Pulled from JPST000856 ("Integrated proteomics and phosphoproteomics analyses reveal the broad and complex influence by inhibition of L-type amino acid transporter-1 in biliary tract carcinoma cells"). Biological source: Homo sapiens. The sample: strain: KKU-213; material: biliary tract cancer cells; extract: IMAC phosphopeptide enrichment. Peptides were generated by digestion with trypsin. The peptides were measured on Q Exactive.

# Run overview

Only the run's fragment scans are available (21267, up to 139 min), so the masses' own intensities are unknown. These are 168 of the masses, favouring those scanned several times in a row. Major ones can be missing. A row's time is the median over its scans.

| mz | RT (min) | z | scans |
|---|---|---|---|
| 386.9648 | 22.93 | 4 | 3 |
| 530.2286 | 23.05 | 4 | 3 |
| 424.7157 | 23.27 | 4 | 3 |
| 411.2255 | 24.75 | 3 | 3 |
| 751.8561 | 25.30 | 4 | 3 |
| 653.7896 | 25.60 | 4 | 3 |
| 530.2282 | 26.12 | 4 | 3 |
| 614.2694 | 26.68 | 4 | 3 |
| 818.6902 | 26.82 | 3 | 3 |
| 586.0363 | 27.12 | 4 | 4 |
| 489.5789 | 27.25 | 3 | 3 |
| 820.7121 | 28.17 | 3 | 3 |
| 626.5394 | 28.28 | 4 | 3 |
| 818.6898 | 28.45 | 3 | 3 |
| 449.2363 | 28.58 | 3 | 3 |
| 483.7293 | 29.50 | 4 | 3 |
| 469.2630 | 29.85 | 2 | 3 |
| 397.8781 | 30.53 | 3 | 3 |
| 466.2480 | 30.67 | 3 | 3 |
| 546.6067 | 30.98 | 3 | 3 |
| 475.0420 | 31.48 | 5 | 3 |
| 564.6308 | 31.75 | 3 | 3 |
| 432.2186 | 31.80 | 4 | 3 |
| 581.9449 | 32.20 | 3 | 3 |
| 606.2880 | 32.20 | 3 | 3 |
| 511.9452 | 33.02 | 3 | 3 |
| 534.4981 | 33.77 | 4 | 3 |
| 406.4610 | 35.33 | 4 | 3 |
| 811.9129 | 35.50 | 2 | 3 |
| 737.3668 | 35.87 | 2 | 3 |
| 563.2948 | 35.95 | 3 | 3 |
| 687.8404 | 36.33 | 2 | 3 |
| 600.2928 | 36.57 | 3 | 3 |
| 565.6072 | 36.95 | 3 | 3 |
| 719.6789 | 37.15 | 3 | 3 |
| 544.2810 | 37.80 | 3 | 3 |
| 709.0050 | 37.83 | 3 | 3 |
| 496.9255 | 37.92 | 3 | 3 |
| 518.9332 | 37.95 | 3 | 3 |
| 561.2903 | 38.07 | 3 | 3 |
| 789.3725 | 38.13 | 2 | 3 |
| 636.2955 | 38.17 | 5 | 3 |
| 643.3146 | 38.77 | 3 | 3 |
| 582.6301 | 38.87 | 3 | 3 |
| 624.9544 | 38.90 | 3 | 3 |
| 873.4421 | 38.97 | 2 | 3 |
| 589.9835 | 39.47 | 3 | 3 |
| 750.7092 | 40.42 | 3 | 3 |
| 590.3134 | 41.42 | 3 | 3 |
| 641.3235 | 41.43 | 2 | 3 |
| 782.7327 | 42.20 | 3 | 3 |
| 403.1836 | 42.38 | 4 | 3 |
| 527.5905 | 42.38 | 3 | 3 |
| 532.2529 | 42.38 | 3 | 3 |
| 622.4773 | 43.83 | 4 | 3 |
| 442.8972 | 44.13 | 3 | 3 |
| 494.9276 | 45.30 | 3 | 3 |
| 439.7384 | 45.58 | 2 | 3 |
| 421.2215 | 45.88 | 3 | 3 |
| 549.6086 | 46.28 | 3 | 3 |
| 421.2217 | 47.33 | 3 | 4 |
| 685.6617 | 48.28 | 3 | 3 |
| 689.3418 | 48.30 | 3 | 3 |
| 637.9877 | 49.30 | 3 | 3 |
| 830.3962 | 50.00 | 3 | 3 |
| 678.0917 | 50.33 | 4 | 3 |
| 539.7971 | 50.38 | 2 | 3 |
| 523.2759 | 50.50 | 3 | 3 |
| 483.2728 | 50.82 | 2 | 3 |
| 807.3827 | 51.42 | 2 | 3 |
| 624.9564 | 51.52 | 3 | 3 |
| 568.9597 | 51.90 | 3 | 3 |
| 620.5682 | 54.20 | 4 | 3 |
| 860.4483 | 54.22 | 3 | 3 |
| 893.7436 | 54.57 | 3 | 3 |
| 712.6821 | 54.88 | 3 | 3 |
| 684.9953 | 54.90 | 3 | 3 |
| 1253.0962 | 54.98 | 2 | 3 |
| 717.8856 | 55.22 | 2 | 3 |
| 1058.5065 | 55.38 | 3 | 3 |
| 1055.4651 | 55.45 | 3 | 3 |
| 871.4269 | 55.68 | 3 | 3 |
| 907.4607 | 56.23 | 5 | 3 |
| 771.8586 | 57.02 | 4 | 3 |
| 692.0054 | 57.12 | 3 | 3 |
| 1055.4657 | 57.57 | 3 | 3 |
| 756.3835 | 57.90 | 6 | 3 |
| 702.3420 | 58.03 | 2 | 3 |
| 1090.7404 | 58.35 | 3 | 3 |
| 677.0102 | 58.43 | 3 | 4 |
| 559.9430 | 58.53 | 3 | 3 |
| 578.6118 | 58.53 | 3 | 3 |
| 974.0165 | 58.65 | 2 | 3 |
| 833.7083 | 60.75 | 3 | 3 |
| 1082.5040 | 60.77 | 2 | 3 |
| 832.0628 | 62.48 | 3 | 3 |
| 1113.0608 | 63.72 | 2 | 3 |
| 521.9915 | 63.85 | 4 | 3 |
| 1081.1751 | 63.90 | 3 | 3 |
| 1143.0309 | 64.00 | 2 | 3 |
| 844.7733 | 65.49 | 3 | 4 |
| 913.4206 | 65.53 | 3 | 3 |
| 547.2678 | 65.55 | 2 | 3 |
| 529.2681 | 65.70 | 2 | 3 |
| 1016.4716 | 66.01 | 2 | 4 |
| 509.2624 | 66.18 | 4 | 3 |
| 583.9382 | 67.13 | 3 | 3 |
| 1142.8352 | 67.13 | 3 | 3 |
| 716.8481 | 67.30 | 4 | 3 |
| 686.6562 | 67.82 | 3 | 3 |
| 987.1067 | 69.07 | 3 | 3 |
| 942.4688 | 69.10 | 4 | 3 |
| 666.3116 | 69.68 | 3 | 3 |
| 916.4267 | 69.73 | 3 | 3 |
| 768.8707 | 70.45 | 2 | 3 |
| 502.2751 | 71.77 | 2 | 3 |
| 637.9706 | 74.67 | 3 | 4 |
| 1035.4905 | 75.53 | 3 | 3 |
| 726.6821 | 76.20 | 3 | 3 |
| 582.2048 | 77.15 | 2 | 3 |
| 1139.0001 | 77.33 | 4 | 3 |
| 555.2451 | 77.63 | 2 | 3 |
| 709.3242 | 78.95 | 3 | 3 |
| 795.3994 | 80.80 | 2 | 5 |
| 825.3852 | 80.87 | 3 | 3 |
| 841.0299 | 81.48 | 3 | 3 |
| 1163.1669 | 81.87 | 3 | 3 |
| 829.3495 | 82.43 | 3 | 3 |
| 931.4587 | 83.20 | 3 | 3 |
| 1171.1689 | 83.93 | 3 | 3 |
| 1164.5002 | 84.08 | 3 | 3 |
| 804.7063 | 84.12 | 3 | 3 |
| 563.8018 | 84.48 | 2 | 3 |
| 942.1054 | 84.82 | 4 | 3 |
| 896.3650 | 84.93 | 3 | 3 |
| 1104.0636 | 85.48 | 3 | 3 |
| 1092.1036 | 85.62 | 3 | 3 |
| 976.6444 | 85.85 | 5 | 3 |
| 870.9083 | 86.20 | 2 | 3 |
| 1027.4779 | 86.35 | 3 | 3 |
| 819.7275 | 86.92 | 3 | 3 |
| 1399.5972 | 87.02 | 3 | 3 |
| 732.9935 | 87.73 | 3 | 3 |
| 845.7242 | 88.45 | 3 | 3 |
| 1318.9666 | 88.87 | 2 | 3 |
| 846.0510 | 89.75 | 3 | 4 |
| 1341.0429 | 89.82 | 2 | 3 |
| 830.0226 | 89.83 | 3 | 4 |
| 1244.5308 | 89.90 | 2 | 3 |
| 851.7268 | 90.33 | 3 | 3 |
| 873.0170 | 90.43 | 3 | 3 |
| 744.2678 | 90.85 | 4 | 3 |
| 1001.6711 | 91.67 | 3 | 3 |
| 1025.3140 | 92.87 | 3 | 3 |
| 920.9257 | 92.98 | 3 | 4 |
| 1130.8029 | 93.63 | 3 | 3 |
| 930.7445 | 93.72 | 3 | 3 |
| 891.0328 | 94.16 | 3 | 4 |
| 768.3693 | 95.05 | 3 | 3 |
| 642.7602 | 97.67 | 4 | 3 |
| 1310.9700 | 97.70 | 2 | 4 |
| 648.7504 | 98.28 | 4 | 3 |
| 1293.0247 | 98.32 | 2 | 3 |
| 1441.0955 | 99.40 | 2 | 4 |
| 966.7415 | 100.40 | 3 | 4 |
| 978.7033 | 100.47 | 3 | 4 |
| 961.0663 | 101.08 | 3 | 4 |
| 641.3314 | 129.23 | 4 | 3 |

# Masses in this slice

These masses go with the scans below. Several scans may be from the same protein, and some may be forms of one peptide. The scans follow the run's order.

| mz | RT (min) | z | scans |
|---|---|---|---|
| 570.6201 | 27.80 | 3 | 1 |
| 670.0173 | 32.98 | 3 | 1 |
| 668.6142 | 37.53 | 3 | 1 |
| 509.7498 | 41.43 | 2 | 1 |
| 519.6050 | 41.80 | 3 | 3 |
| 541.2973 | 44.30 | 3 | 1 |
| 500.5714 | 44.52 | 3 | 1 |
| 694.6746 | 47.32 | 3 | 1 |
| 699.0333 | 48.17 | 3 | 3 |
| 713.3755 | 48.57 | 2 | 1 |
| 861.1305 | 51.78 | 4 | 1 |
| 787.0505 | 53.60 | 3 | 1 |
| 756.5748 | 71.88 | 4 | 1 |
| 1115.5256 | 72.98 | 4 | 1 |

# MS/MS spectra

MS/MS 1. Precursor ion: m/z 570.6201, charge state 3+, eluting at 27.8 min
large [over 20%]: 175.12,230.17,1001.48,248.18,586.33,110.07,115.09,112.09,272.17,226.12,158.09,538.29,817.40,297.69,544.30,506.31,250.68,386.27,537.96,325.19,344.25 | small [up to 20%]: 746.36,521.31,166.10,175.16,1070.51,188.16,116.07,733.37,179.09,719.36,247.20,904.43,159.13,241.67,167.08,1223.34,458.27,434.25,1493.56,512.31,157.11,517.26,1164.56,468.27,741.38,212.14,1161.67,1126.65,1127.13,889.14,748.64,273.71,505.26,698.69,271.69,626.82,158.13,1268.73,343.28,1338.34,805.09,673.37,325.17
Peak labels:
- 175.12: y1
- 586.33: y5
- 746.36: y6
- 817.40: y7
- 904.43: y8
- 1001.48: y9
- 386.27: b1
- 271.69: b2^2
- 157.11: y1-H2O
- 158.09: y1-NH3
- 1070.51: y10-H3PO4
- 537.96: precursor-H3PO4^3
- 325.19: PQV internal
- 112.09: immonium R-NH3
- 230.17: cleaved tag
- 538.29: precursor-H3PO4^3 isotope
Assignment: (+229.16)-RRS(+79.97)PSAC(+57.02)PQVSR
Certainty: secure, 99%
From: Isoform 3 of NAD-dependent protein deacetylase sirtuin-7 (SIRT7, Q9NRC8-3)

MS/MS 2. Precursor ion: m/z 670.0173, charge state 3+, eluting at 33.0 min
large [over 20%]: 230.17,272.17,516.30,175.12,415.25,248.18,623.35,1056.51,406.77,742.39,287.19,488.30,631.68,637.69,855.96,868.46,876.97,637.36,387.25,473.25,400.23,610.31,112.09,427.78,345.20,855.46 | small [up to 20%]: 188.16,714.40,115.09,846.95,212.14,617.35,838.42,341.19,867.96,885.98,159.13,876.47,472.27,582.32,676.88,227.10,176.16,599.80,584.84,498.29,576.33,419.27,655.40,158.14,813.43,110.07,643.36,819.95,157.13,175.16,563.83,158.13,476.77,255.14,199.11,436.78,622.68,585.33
Peak labels:
- 175.12: y1
- 272.17: y2
- 287.19: b1
- 415.25: b2
- 516.30: b3
- 742.39: b5
- 813.43: b6
- 1056.51: b9
- 255.14: y2-NH3
- 341.19: y3-H3PO4
- 427.78: y5-H3PO4^2
- 584.84: y9-H3PO4^2
- 498.29: b3-H2O
- 819.95: b12-H3PO4^2
- 387.25: a2
- 488.30: a3
- 714.40: a5
- 637.36: precursor-H3PO4^3
- 112.09: immonium R-NH3
- 230.17: cleaved tag
- 637.69: precursor-H3PO4^3 isotope
Assignment: (+229.16)-GQTPEAGADK(+229.16)RS(+79.97)PR
Certainty: secure, 99%
From: Sperm-associated antigen 1 (SPAG1, Q07617)

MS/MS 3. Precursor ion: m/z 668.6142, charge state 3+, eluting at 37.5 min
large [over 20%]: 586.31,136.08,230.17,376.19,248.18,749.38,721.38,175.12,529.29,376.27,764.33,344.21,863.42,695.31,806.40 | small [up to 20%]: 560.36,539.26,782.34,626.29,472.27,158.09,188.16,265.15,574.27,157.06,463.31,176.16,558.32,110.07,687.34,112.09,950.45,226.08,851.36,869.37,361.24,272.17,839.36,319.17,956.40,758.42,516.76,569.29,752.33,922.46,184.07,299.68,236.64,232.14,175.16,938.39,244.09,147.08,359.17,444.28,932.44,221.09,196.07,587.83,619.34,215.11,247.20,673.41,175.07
Peak labels:
- 175.12: y1
- 232.14: y2
- 319.17: y3
- 376.19: y4
- 539.26: y5
- 626.29: y6
- 344.21: b1
- 472.27: b2
- 529.29: b3
- 586.31: b4
- 749.38: b5
- 806.40: b6
- 863.42: b7
- 950.45: b8
- 158.09: y1-NH3
- 215.11: y2-NH3
- 359.17: y4-NH3
- 695.31: y7-H3PO4
- 782.34: y8-H3PO4
- 869.37: y9-H3PO4
- 956.40: y10-H3PO4
- 569.29: b4-NH3
- 932.44: b8-H2O
- 444.28: a2
- 558.32: a4
- 721.38: a5
- 922.46: a8
- 147.08: SS-CO internal
- 157.06: SS-H2O internal
- 175.07: SS internal
- 221.09: GY internal
- 112.09: immonium R-NH3
- 136.08: immonium Y
- 230.17: cleaved tag
Assignment: (+229.16)-NQGGYGGSSSSS(+79.97)SYGSGR
Certainty: probable, 85%
Other contenders: (+229.16)-NQGGYGGSSSS(+79.97)SSYGSGR (outside chance, 10%)
These differ only in where the modification sits.
From: Heterogeneous nuclear ribonucleoprotein A1 (HNRNPA1, P09651) (or a close relative)

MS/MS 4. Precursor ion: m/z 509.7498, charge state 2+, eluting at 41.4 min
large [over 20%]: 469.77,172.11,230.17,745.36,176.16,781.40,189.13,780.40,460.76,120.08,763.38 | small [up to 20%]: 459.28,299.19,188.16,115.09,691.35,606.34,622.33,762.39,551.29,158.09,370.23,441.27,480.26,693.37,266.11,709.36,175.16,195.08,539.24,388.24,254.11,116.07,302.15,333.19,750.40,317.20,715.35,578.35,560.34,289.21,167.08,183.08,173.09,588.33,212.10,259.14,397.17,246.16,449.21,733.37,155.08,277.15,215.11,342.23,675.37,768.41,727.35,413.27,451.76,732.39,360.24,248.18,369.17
Peak labels:
- 246.16: y2
- 480.26: y4
- 551.29: y5
- 622.33: y6
- 397.17: b1
- 539.24: b3
- 158.09: y1-NH3
- 370.23: b2-H3PO4
- 441.27: b3-H3PO4
- 675.37: b5-H3PO4
- 369.17: a1
- 460.76: precursor-H3PO4^2
- 230.17: cleaved tag
Assignment: (+229.16)-S(+79.97)AAYAAR
Certainty: probable, 90%
From: S-adenosylmethionine synthase isoform type-1 (MAT1A, Q00266) (or a close relative)

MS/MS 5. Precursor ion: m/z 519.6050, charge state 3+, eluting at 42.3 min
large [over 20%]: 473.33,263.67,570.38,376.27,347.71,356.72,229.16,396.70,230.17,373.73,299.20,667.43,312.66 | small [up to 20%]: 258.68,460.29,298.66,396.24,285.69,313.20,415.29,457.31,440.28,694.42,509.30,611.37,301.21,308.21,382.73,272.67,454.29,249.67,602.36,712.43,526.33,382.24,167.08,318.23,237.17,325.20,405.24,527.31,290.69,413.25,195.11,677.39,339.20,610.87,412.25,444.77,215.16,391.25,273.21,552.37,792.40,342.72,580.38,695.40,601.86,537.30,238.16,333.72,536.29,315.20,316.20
Peak labels:
- 376.27: y1
- 473.33: y2
- 237.17: y2^2
- 570.38: y3
- 285.69: y3^2
- 667.43: y4
- 301.21: b1
- 457.31: b2
- 229.16: b2^2
- 312.66: b3^2
- 552.37: y3-H2O
- 440.28: b2-NH3
- 526.33: b3-H3PO4
- 263.67: b3-H3PO4^2
- 313.20: b4-H3PO4^2
- 792.40: b5-H3PO4
- 396.70: b5-H3PO4^2
- 273.21: a1
- 195.11: PP internal
- 230.17: cleaved tag
Assignment: (+229.16)-ARS(+79.97)VS(+79.97)PPPK(+229.16)
Certainty: secure, 99%
From: Serine/arginine-rich splicing factor 6 (SRSF6, Q13247)

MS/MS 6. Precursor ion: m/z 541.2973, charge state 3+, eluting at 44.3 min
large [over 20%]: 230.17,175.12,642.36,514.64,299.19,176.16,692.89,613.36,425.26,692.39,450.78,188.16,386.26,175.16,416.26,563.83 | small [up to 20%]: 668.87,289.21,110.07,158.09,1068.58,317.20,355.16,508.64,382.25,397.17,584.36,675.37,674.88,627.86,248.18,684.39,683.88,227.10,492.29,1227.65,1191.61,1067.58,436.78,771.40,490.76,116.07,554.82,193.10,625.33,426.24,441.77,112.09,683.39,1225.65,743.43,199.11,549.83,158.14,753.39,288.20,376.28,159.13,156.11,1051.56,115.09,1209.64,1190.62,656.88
Peak labels:
- 175.12: y1
- 288.20: y2
- 416.26: y3
- 642.36: y5
- 771.40: y6
- 613.36: y8^2
- 397.17: b1
- 426.24: b3^2
- 490.76: b4^2
- 158.09: y1-NH3
- 625.33: y5-NH3
- 753.39: y6-H2O
- 441.77: b4-H3PO4^2
- 554.82: b6-H3PO4^2
- 508.64: precursor-H3PO4^3
- 355.16: PEQ internal
- 584.36: PK(+229.16)E internal
- 112.09: immonium R-NH3
- 230.17: cleaved tag
Assignment: (+229.16)-S(+79.97)PK(+229.16)EPEQLR
Certainty: secure, 99%
From: Heterogeneous nuclear ribonucleoprotein A1 (HNRNPA1, P09651) (or a close relative)

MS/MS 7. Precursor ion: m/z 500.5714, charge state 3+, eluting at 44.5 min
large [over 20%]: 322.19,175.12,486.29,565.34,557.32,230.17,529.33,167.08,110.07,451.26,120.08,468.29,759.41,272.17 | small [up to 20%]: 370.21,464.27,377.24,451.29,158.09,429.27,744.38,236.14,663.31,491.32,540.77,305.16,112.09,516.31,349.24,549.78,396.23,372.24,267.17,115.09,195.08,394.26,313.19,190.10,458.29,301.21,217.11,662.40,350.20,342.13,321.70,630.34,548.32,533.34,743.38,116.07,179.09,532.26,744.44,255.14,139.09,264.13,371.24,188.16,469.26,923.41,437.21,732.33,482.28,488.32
Peak labels:
- 175.12: y1
- 322.19: y2
- 437.21: y3
- 663.31: y5
- 377.24: b1
- 533.34: b2
- 267.17: b2^2
- 158.09: y1-NH3
- 305.16: y2-NH3
- 732.33: y6-H3PO4
- 516.31: b2-NH3
- 370.21: b4-H3PO4^2
- 540.77: b7-H3PO4^2
- 349.24: a1
- 342.13: PED internal
- 110.07: immonium H
- 112.09: immonium R-NH3
- 120.08: immonium F
- 230.17: cleaved tag
Assignment: (+229.16)-FRHS(+79.97)PEDFR
Certainty: secure, 99%
From: RNA-binding protein 12B (RBM12B, Q8IXT5)

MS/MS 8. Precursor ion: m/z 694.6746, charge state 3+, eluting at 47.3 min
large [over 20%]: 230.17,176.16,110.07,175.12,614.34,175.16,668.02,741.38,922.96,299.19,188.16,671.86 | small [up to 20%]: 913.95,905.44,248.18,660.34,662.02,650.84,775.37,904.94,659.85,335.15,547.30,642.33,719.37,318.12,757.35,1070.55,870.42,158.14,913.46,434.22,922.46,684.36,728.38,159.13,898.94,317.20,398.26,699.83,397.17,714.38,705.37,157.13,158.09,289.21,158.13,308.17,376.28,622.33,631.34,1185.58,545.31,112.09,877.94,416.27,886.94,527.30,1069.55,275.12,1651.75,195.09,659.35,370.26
Peak labels:
- 175.12: y1
- 335.15: y2
- 434.22: y3
- 547.30: y4
- 684.36: y5
- 741.38: y6
- 870.42: y7
- 614.34: y8^2
- 671.86: y9^2
- 397.17: b1
- 699.83: b8^2
- 158.09: y1-NH3
- 318.12: y2-NH3
- 398.26: b2-H3PO4
- 527.30: b3-H3PO4
- 642.33: b4-H3PO4
- 757.35: b5-H3PO4
- 622.33: b7-H3PO4^2
- 650.84: b8-H3PO4^2
- 719.37: b9-H3PO4^2
- 662.02: precursor-H3PO4^3
- 308.17: GHL internal
- 659.35: DK(+229.16)EG internal
- 110.07: immonium H
- 112.09: immonium R-NH3
- 230.17: cleaved tag
Assignment: (+229.16)-S(+79.97)VEDDK(+229.16)EGHLVC(+57.02)R
Certainty: secure, 99%
From: Dual specificity protein kinase CLK3 (CLK3, P49761)

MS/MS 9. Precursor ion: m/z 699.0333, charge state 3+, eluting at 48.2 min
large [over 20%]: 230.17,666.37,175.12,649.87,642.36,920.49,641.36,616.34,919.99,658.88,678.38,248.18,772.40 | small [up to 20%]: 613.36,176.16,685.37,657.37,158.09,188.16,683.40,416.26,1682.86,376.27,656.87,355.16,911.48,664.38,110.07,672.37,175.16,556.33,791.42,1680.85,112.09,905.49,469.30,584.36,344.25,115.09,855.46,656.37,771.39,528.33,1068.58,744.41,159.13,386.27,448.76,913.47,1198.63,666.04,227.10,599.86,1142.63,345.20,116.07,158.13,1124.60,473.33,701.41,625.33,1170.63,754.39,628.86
Relative to scan 6, this peptide measures about 473.21 Da heavier. Shared peaks include that scan's y1, y3, y5, y6 and y8^2.
Peak labels:
- 175.12: y1
- 416.26: y3
- 642.36: y5
- 771.39: y6
- 613.36: y8^2
- 656.87: y9^2
- 158.09: y1-NH3
- 625.33: y5-NH3
- 469.30: b2-H3PO4
- 556.33: b3-H3PO4
- 685.37: b4-H3PO4
- 772.40: b5-H3PO4
- 678.38: b8-H3PO4^2
- 791.42: b10-H3PO4^2
- 855.46: b11-H3PO4^2
- 666.37: precursor-H3PO4^3
- 355.16: PEQ internal
- 584.36: PK(+229.16)E internal
- 112.09: immonium R-NH3
- 230.17: cleaved tag
- 657.37: y9^2 isotope
Assignment: (+42.01)-S(+79.97)K(+229.16)SESPK(+229.16)EPEQLR
Certainty: favoured, 65%
Other contenders: (+42.01)-SK(+229.16)S(+79.97)ESPK(+229.16)EPEQLR (outside chance, 30%)
These differ only in where the modification sits.
From: Heterogeneous nuclear ribonucleoprotein A1 (HNRNPA1, P09651) (or a close relative)

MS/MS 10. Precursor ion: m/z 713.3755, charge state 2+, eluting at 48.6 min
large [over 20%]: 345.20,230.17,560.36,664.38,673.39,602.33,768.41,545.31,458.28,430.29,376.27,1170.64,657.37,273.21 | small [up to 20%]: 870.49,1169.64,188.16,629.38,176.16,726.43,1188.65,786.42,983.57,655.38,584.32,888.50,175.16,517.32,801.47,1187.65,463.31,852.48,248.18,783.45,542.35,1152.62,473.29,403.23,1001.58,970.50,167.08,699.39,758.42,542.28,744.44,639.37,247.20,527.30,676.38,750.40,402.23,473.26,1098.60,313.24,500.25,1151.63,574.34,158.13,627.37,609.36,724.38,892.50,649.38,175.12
Peak labels:
- 376.27: y1
- 463.31: y2
- 560.36: y3
- 345.20: b1
- 458.28: b2
- 545.31: b3
- 602.33: b4
- 699.39: b5
- 542.35: y3-H2O
- 629.38: y4-H3PO4
- 726.43: y5-H3PO4
- 783.45: y6-H3PO4
- 870.49: y7-H3PO4
- 983.57: y8-H3PO4
- 527.30: b3-H2O
- 584.32: b4-H2O
- 768.41: b6-H3PO4
- 430.29: a2
- 517.32: a3
- 574.34: a4
- 664.38: precursor-H3PO4^2
- 230.17: cleaved tag
Assignment: (+229.16)-DISGPS(+79.97)PSK(+229.16)
Certainty: secure, 99%
From: Methylthioribulose-1-phosphate dehydratase (APIP, Q96GX9)

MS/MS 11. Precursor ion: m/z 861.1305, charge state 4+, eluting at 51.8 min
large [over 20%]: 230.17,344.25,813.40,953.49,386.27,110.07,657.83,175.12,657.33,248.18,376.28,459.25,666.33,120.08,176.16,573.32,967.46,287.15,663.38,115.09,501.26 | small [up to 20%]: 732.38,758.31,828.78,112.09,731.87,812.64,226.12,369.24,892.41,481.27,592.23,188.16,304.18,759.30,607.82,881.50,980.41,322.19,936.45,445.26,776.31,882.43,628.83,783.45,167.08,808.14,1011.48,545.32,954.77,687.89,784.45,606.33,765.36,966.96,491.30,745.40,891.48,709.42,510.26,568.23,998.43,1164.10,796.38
Peak labels:
- 175.12: y1
- 322.19: y2
- 459.25: y3
- 813.40: y6
- 386.27: b1
- 709.42: b4
- 953.49: b6
- 628.83: b8^2
- 304.18: y2-H2O
- 796.38: y6-NH3
- 882.43: y7-H3PO4
- 657.33: y10-H3PO4^2
- 892.41: y14-H3PO4^2
- 731.87: b10-H3PO4^2
- 966.96: b14-H3PO4^2
- 568.23: PPEED internal
- 110.07: immonium H
- 112.09: immonium R-NH3
- 120.08: immonium F
- 230.17: cleaved tag
- 657.83: y10-H3PO4^2 isotope
- 732.38: b10-H3PO4^2 isotope
- 967.46: b14-H3PO4^2 isotope
Assignment: (+229.16)-RPPEEDFRHS(+79.97)PEEDFRQS(+79.97)PQEHFR
Certainty: probable, 90%
From: RNA-binding protein 12B (RBM12B, Q8IXT5)

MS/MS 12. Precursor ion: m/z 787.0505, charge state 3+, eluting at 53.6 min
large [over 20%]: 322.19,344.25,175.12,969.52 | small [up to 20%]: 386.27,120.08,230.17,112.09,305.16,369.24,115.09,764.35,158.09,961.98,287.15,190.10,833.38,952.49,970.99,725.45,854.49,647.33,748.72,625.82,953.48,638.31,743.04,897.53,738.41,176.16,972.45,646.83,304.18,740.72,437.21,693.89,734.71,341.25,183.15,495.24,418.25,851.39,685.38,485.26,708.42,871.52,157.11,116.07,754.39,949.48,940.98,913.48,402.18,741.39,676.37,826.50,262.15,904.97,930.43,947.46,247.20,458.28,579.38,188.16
Peak labels:
- 175.12: y1
- 322.19: y2
- 437.21: y3
- 764.35: y6
- 386.27: b1
- 725.45: b4
- 854.49: b5
- 969.52: b6
- 485.26: b6^2
- 157.11: y1-H2O
- 158.09: y1-NH3
- 304.18: y2-H2O
- 305.16: y2-NH3
- 833.38: y7-H3PO4
- 495.24: y8-H3PO4^2
- 646.83: y10-H3PO4^2
- 579.38: b3-NH3
- 708.42: b4-NH3
- 952.49: b6-NH3
- 826.50: a5
- 754.39: precursor-H3PO4^3
- 112.09: immonium R-NH3
- 120.08: immonium F
- 230.17: cleaved tag
- 647.33: y10-H3PO4^2 isotope
Assignment: (+229.16)-RPLEEDFRRS(+79.97)PTEDFR
Certainty: secure, 98%
From: RNA-binding protein 12B (RBM12B, Q8IXT5)

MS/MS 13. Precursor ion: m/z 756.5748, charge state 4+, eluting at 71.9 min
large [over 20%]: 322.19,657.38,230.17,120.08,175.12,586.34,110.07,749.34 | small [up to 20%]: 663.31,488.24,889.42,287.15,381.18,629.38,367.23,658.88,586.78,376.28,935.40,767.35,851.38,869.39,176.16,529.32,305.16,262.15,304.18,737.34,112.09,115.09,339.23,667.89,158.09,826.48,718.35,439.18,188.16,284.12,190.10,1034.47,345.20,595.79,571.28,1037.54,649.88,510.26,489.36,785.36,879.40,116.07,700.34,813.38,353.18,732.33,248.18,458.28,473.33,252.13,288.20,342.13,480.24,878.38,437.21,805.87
Relative to scan 7, the neutral mass is about 1523.58 Da heavier. Recurring here: that scan's y1, y2, y3 and y5.
Peak labels:
- 175.12: y1
- 322.19: y2
- 437.21: y3
- 663.31: y5
- 367.23: b1
- 158.09: y1-NH3
- 304.18: y2-H2O
- 305.16: y2-NH3
- 732.33: y6-H3PO4
- 869.39: y7-H3PO4
- 586.78: y9-H3PO4^2
- 805.87: y13-H3PO4^2
- 879.40: y14-H3PO4^2
- 767.35: b5-H3PO4
- 339.23: a1
- 342.13: PED internal
- 439.18: PPED internal
- 110.07: immonium H
- 112.09: immonium R-NH3
- 120.08: immonium F
- 230.17: cleaved tag
Assignment: (+229.16)-HS(+79.97)SEDFRFPPEDFRHS(+79.97)PEDFR
Certainty: uncertain, 55%
Other contenders: (+229.16)-HSS(+79.97)EDFRFPPEDFRHS(+79.97)PEDFR (uncertain, 40%)
These differ only in where the modification sits.
From: RNA-binding protein 12B (RBM12B, Q8IXT5)

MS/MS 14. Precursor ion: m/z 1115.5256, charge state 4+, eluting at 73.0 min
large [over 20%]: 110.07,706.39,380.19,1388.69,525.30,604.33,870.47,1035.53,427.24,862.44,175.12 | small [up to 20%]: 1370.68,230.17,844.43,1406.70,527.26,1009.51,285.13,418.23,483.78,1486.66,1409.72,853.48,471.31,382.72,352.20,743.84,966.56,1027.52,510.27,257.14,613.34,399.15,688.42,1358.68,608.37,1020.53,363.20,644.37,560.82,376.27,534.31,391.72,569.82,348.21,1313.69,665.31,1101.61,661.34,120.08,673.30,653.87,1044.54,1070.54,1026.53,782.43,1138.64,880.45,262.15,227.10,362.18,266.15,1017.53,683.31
Peak labels:
- 175.12: y1
- 644.37: y6
- 870.47: y8
- 1070.54: y10
- 1409.72: y13
- 471.31: b2
- 608.37: b3
- 348.21: b4^2
- 782.43: b5
- 391.72: b5^2
- 853.48: b6
- 427.24: b6^2
- 966.56: b7
- 483.78: b7^2
- 534.31: b8^2
- 1138.64: b9
- 569.82: b9^2
- 527.26: y10-NH3^2
- 1044.54: y20-H3PO4^2
- 382.72: b5-H2O^2
- 418.23: b6-H2O^2
- 525.30: b8-H2O^2
- 560.82: b9-H2O^2
- 604.33: b10-H3PO4^2
- 653.87: b11-H3PO4^2
- 227.10: PE internal
- 399.15: PGED internal
- 110.07: immonium H
- 230.17: cleaved tag
Assignment: (+229.16)-LQHSSALTAS(+79.97)VEEGGVPGEDPSSRPAT(+79.97)PELAEPESAPTLR
Certainty: uncertain, 50%
Other contenders: (+229.16)-LQHSSALTAS(+79.97)VEEGGVPGEDPSS(+79.97)RPATPELAEPESAPTLR (outside chance, 15%); (+229.16)-LQHSSALTAS(+79.97)VEEGGVPGEDPS(+79.97)SRPATPELAEPESAPTLR (outside chance, 15%)
These differ only in where the modification sits.
From: CRACD-like protein (CRACDL, Q6NV74), if the peptide is right

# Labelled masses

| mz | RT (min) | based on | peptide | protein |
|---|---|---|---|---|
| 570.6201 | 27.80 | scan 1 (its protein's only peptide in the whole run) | (+229.16)-RRS(+79.97)PSAC(+57.02)PQVSR | SIRT7 (rests on one peptide) |
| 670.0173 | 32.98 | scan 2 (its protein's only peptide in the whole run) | (+229.16)-GQTPEAGADK(+229.16)RS(+79.97)PR | SPAG1 (rests on one peptide) |
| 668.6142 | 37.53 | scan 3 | (+229.16)-NQGGYGGSSSSS(+79.97)SYGSGR (site uncertain) | HNRNPA1 (or a close relative) |
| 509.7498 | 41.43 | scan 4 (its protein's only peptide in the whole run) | (+229.16)-S(+79.97)AAYAAR | MAT1A (or a close relative) (rests on one peptide) |
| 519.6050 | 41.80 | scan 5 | (+229.16)-ARS(+79.97)VS(+79.97)PPPK(+229.16) | SRSF6 |
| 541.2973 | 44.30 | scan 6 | (+229.16)-S(+79.97)PK(+229.16)EPEQLR | HNRNPA1 (or a close relative) |
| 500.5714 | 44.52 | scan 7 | (+229.16)-FRHS(+79.97)PEDFR | RBM12B |
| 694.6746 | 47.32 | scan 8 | (+229.16)-S(+79.97)VEDDK(+229.16)EGHLVC(+57.02)R | CLK3 |
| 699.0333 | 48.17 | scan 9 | (+42.01)-S(+79.97)K(+229.16)SESPK(+229.16)EPEQLR (site uncertain) | HNRNPA1 (or a close relative) |
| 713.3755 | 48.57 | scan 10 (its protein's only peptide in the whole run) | (+229.16)-DISGPS(+79.97)PSK(+229.16) | APIP (rests on one peptide) |
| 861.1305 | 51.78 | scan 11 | (+229.16)-RPPEEDFRHS(+79.97)PEEDFRQS(+79.97)PQEHFR | RBM12B |
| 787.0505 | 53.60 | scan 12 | (+229.16)-RPLEEDFRRS(+79.97)PTEDFR | RBM12B |
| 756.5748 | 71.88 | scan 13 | (+229.16)-HS(+79.97)SEDFRFPPEDFRHS(+79.97)PEDFR (site uncertain) | RBM12B |
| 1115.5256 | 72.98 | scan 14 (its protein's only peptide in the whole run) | (+229.16)-LQHSSALTAS(+79.97)VEEGGVPGEDPSSRPAT(+79.97)PELAEPESAPTLR (uncertain) | CRACDL, if the peptide is right (rests on one peptide) |

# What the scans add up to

- Scans 3, 6 and 9: 3 peptides of Heterogeneous nuclear ribonucleoprotein A1 (HNRNPA1, P09651). These scans cover residues 2-14 and 353-370 of its 372 residues. Each could also come from a close relative.
- Scans 7, 11, 12 and 13: 4 peptides of RNA-binding protein 12B (RBM12B, Q8IXT5). These scans cover residues 560-580, 629-644 and 701-724 of its 1001 residues.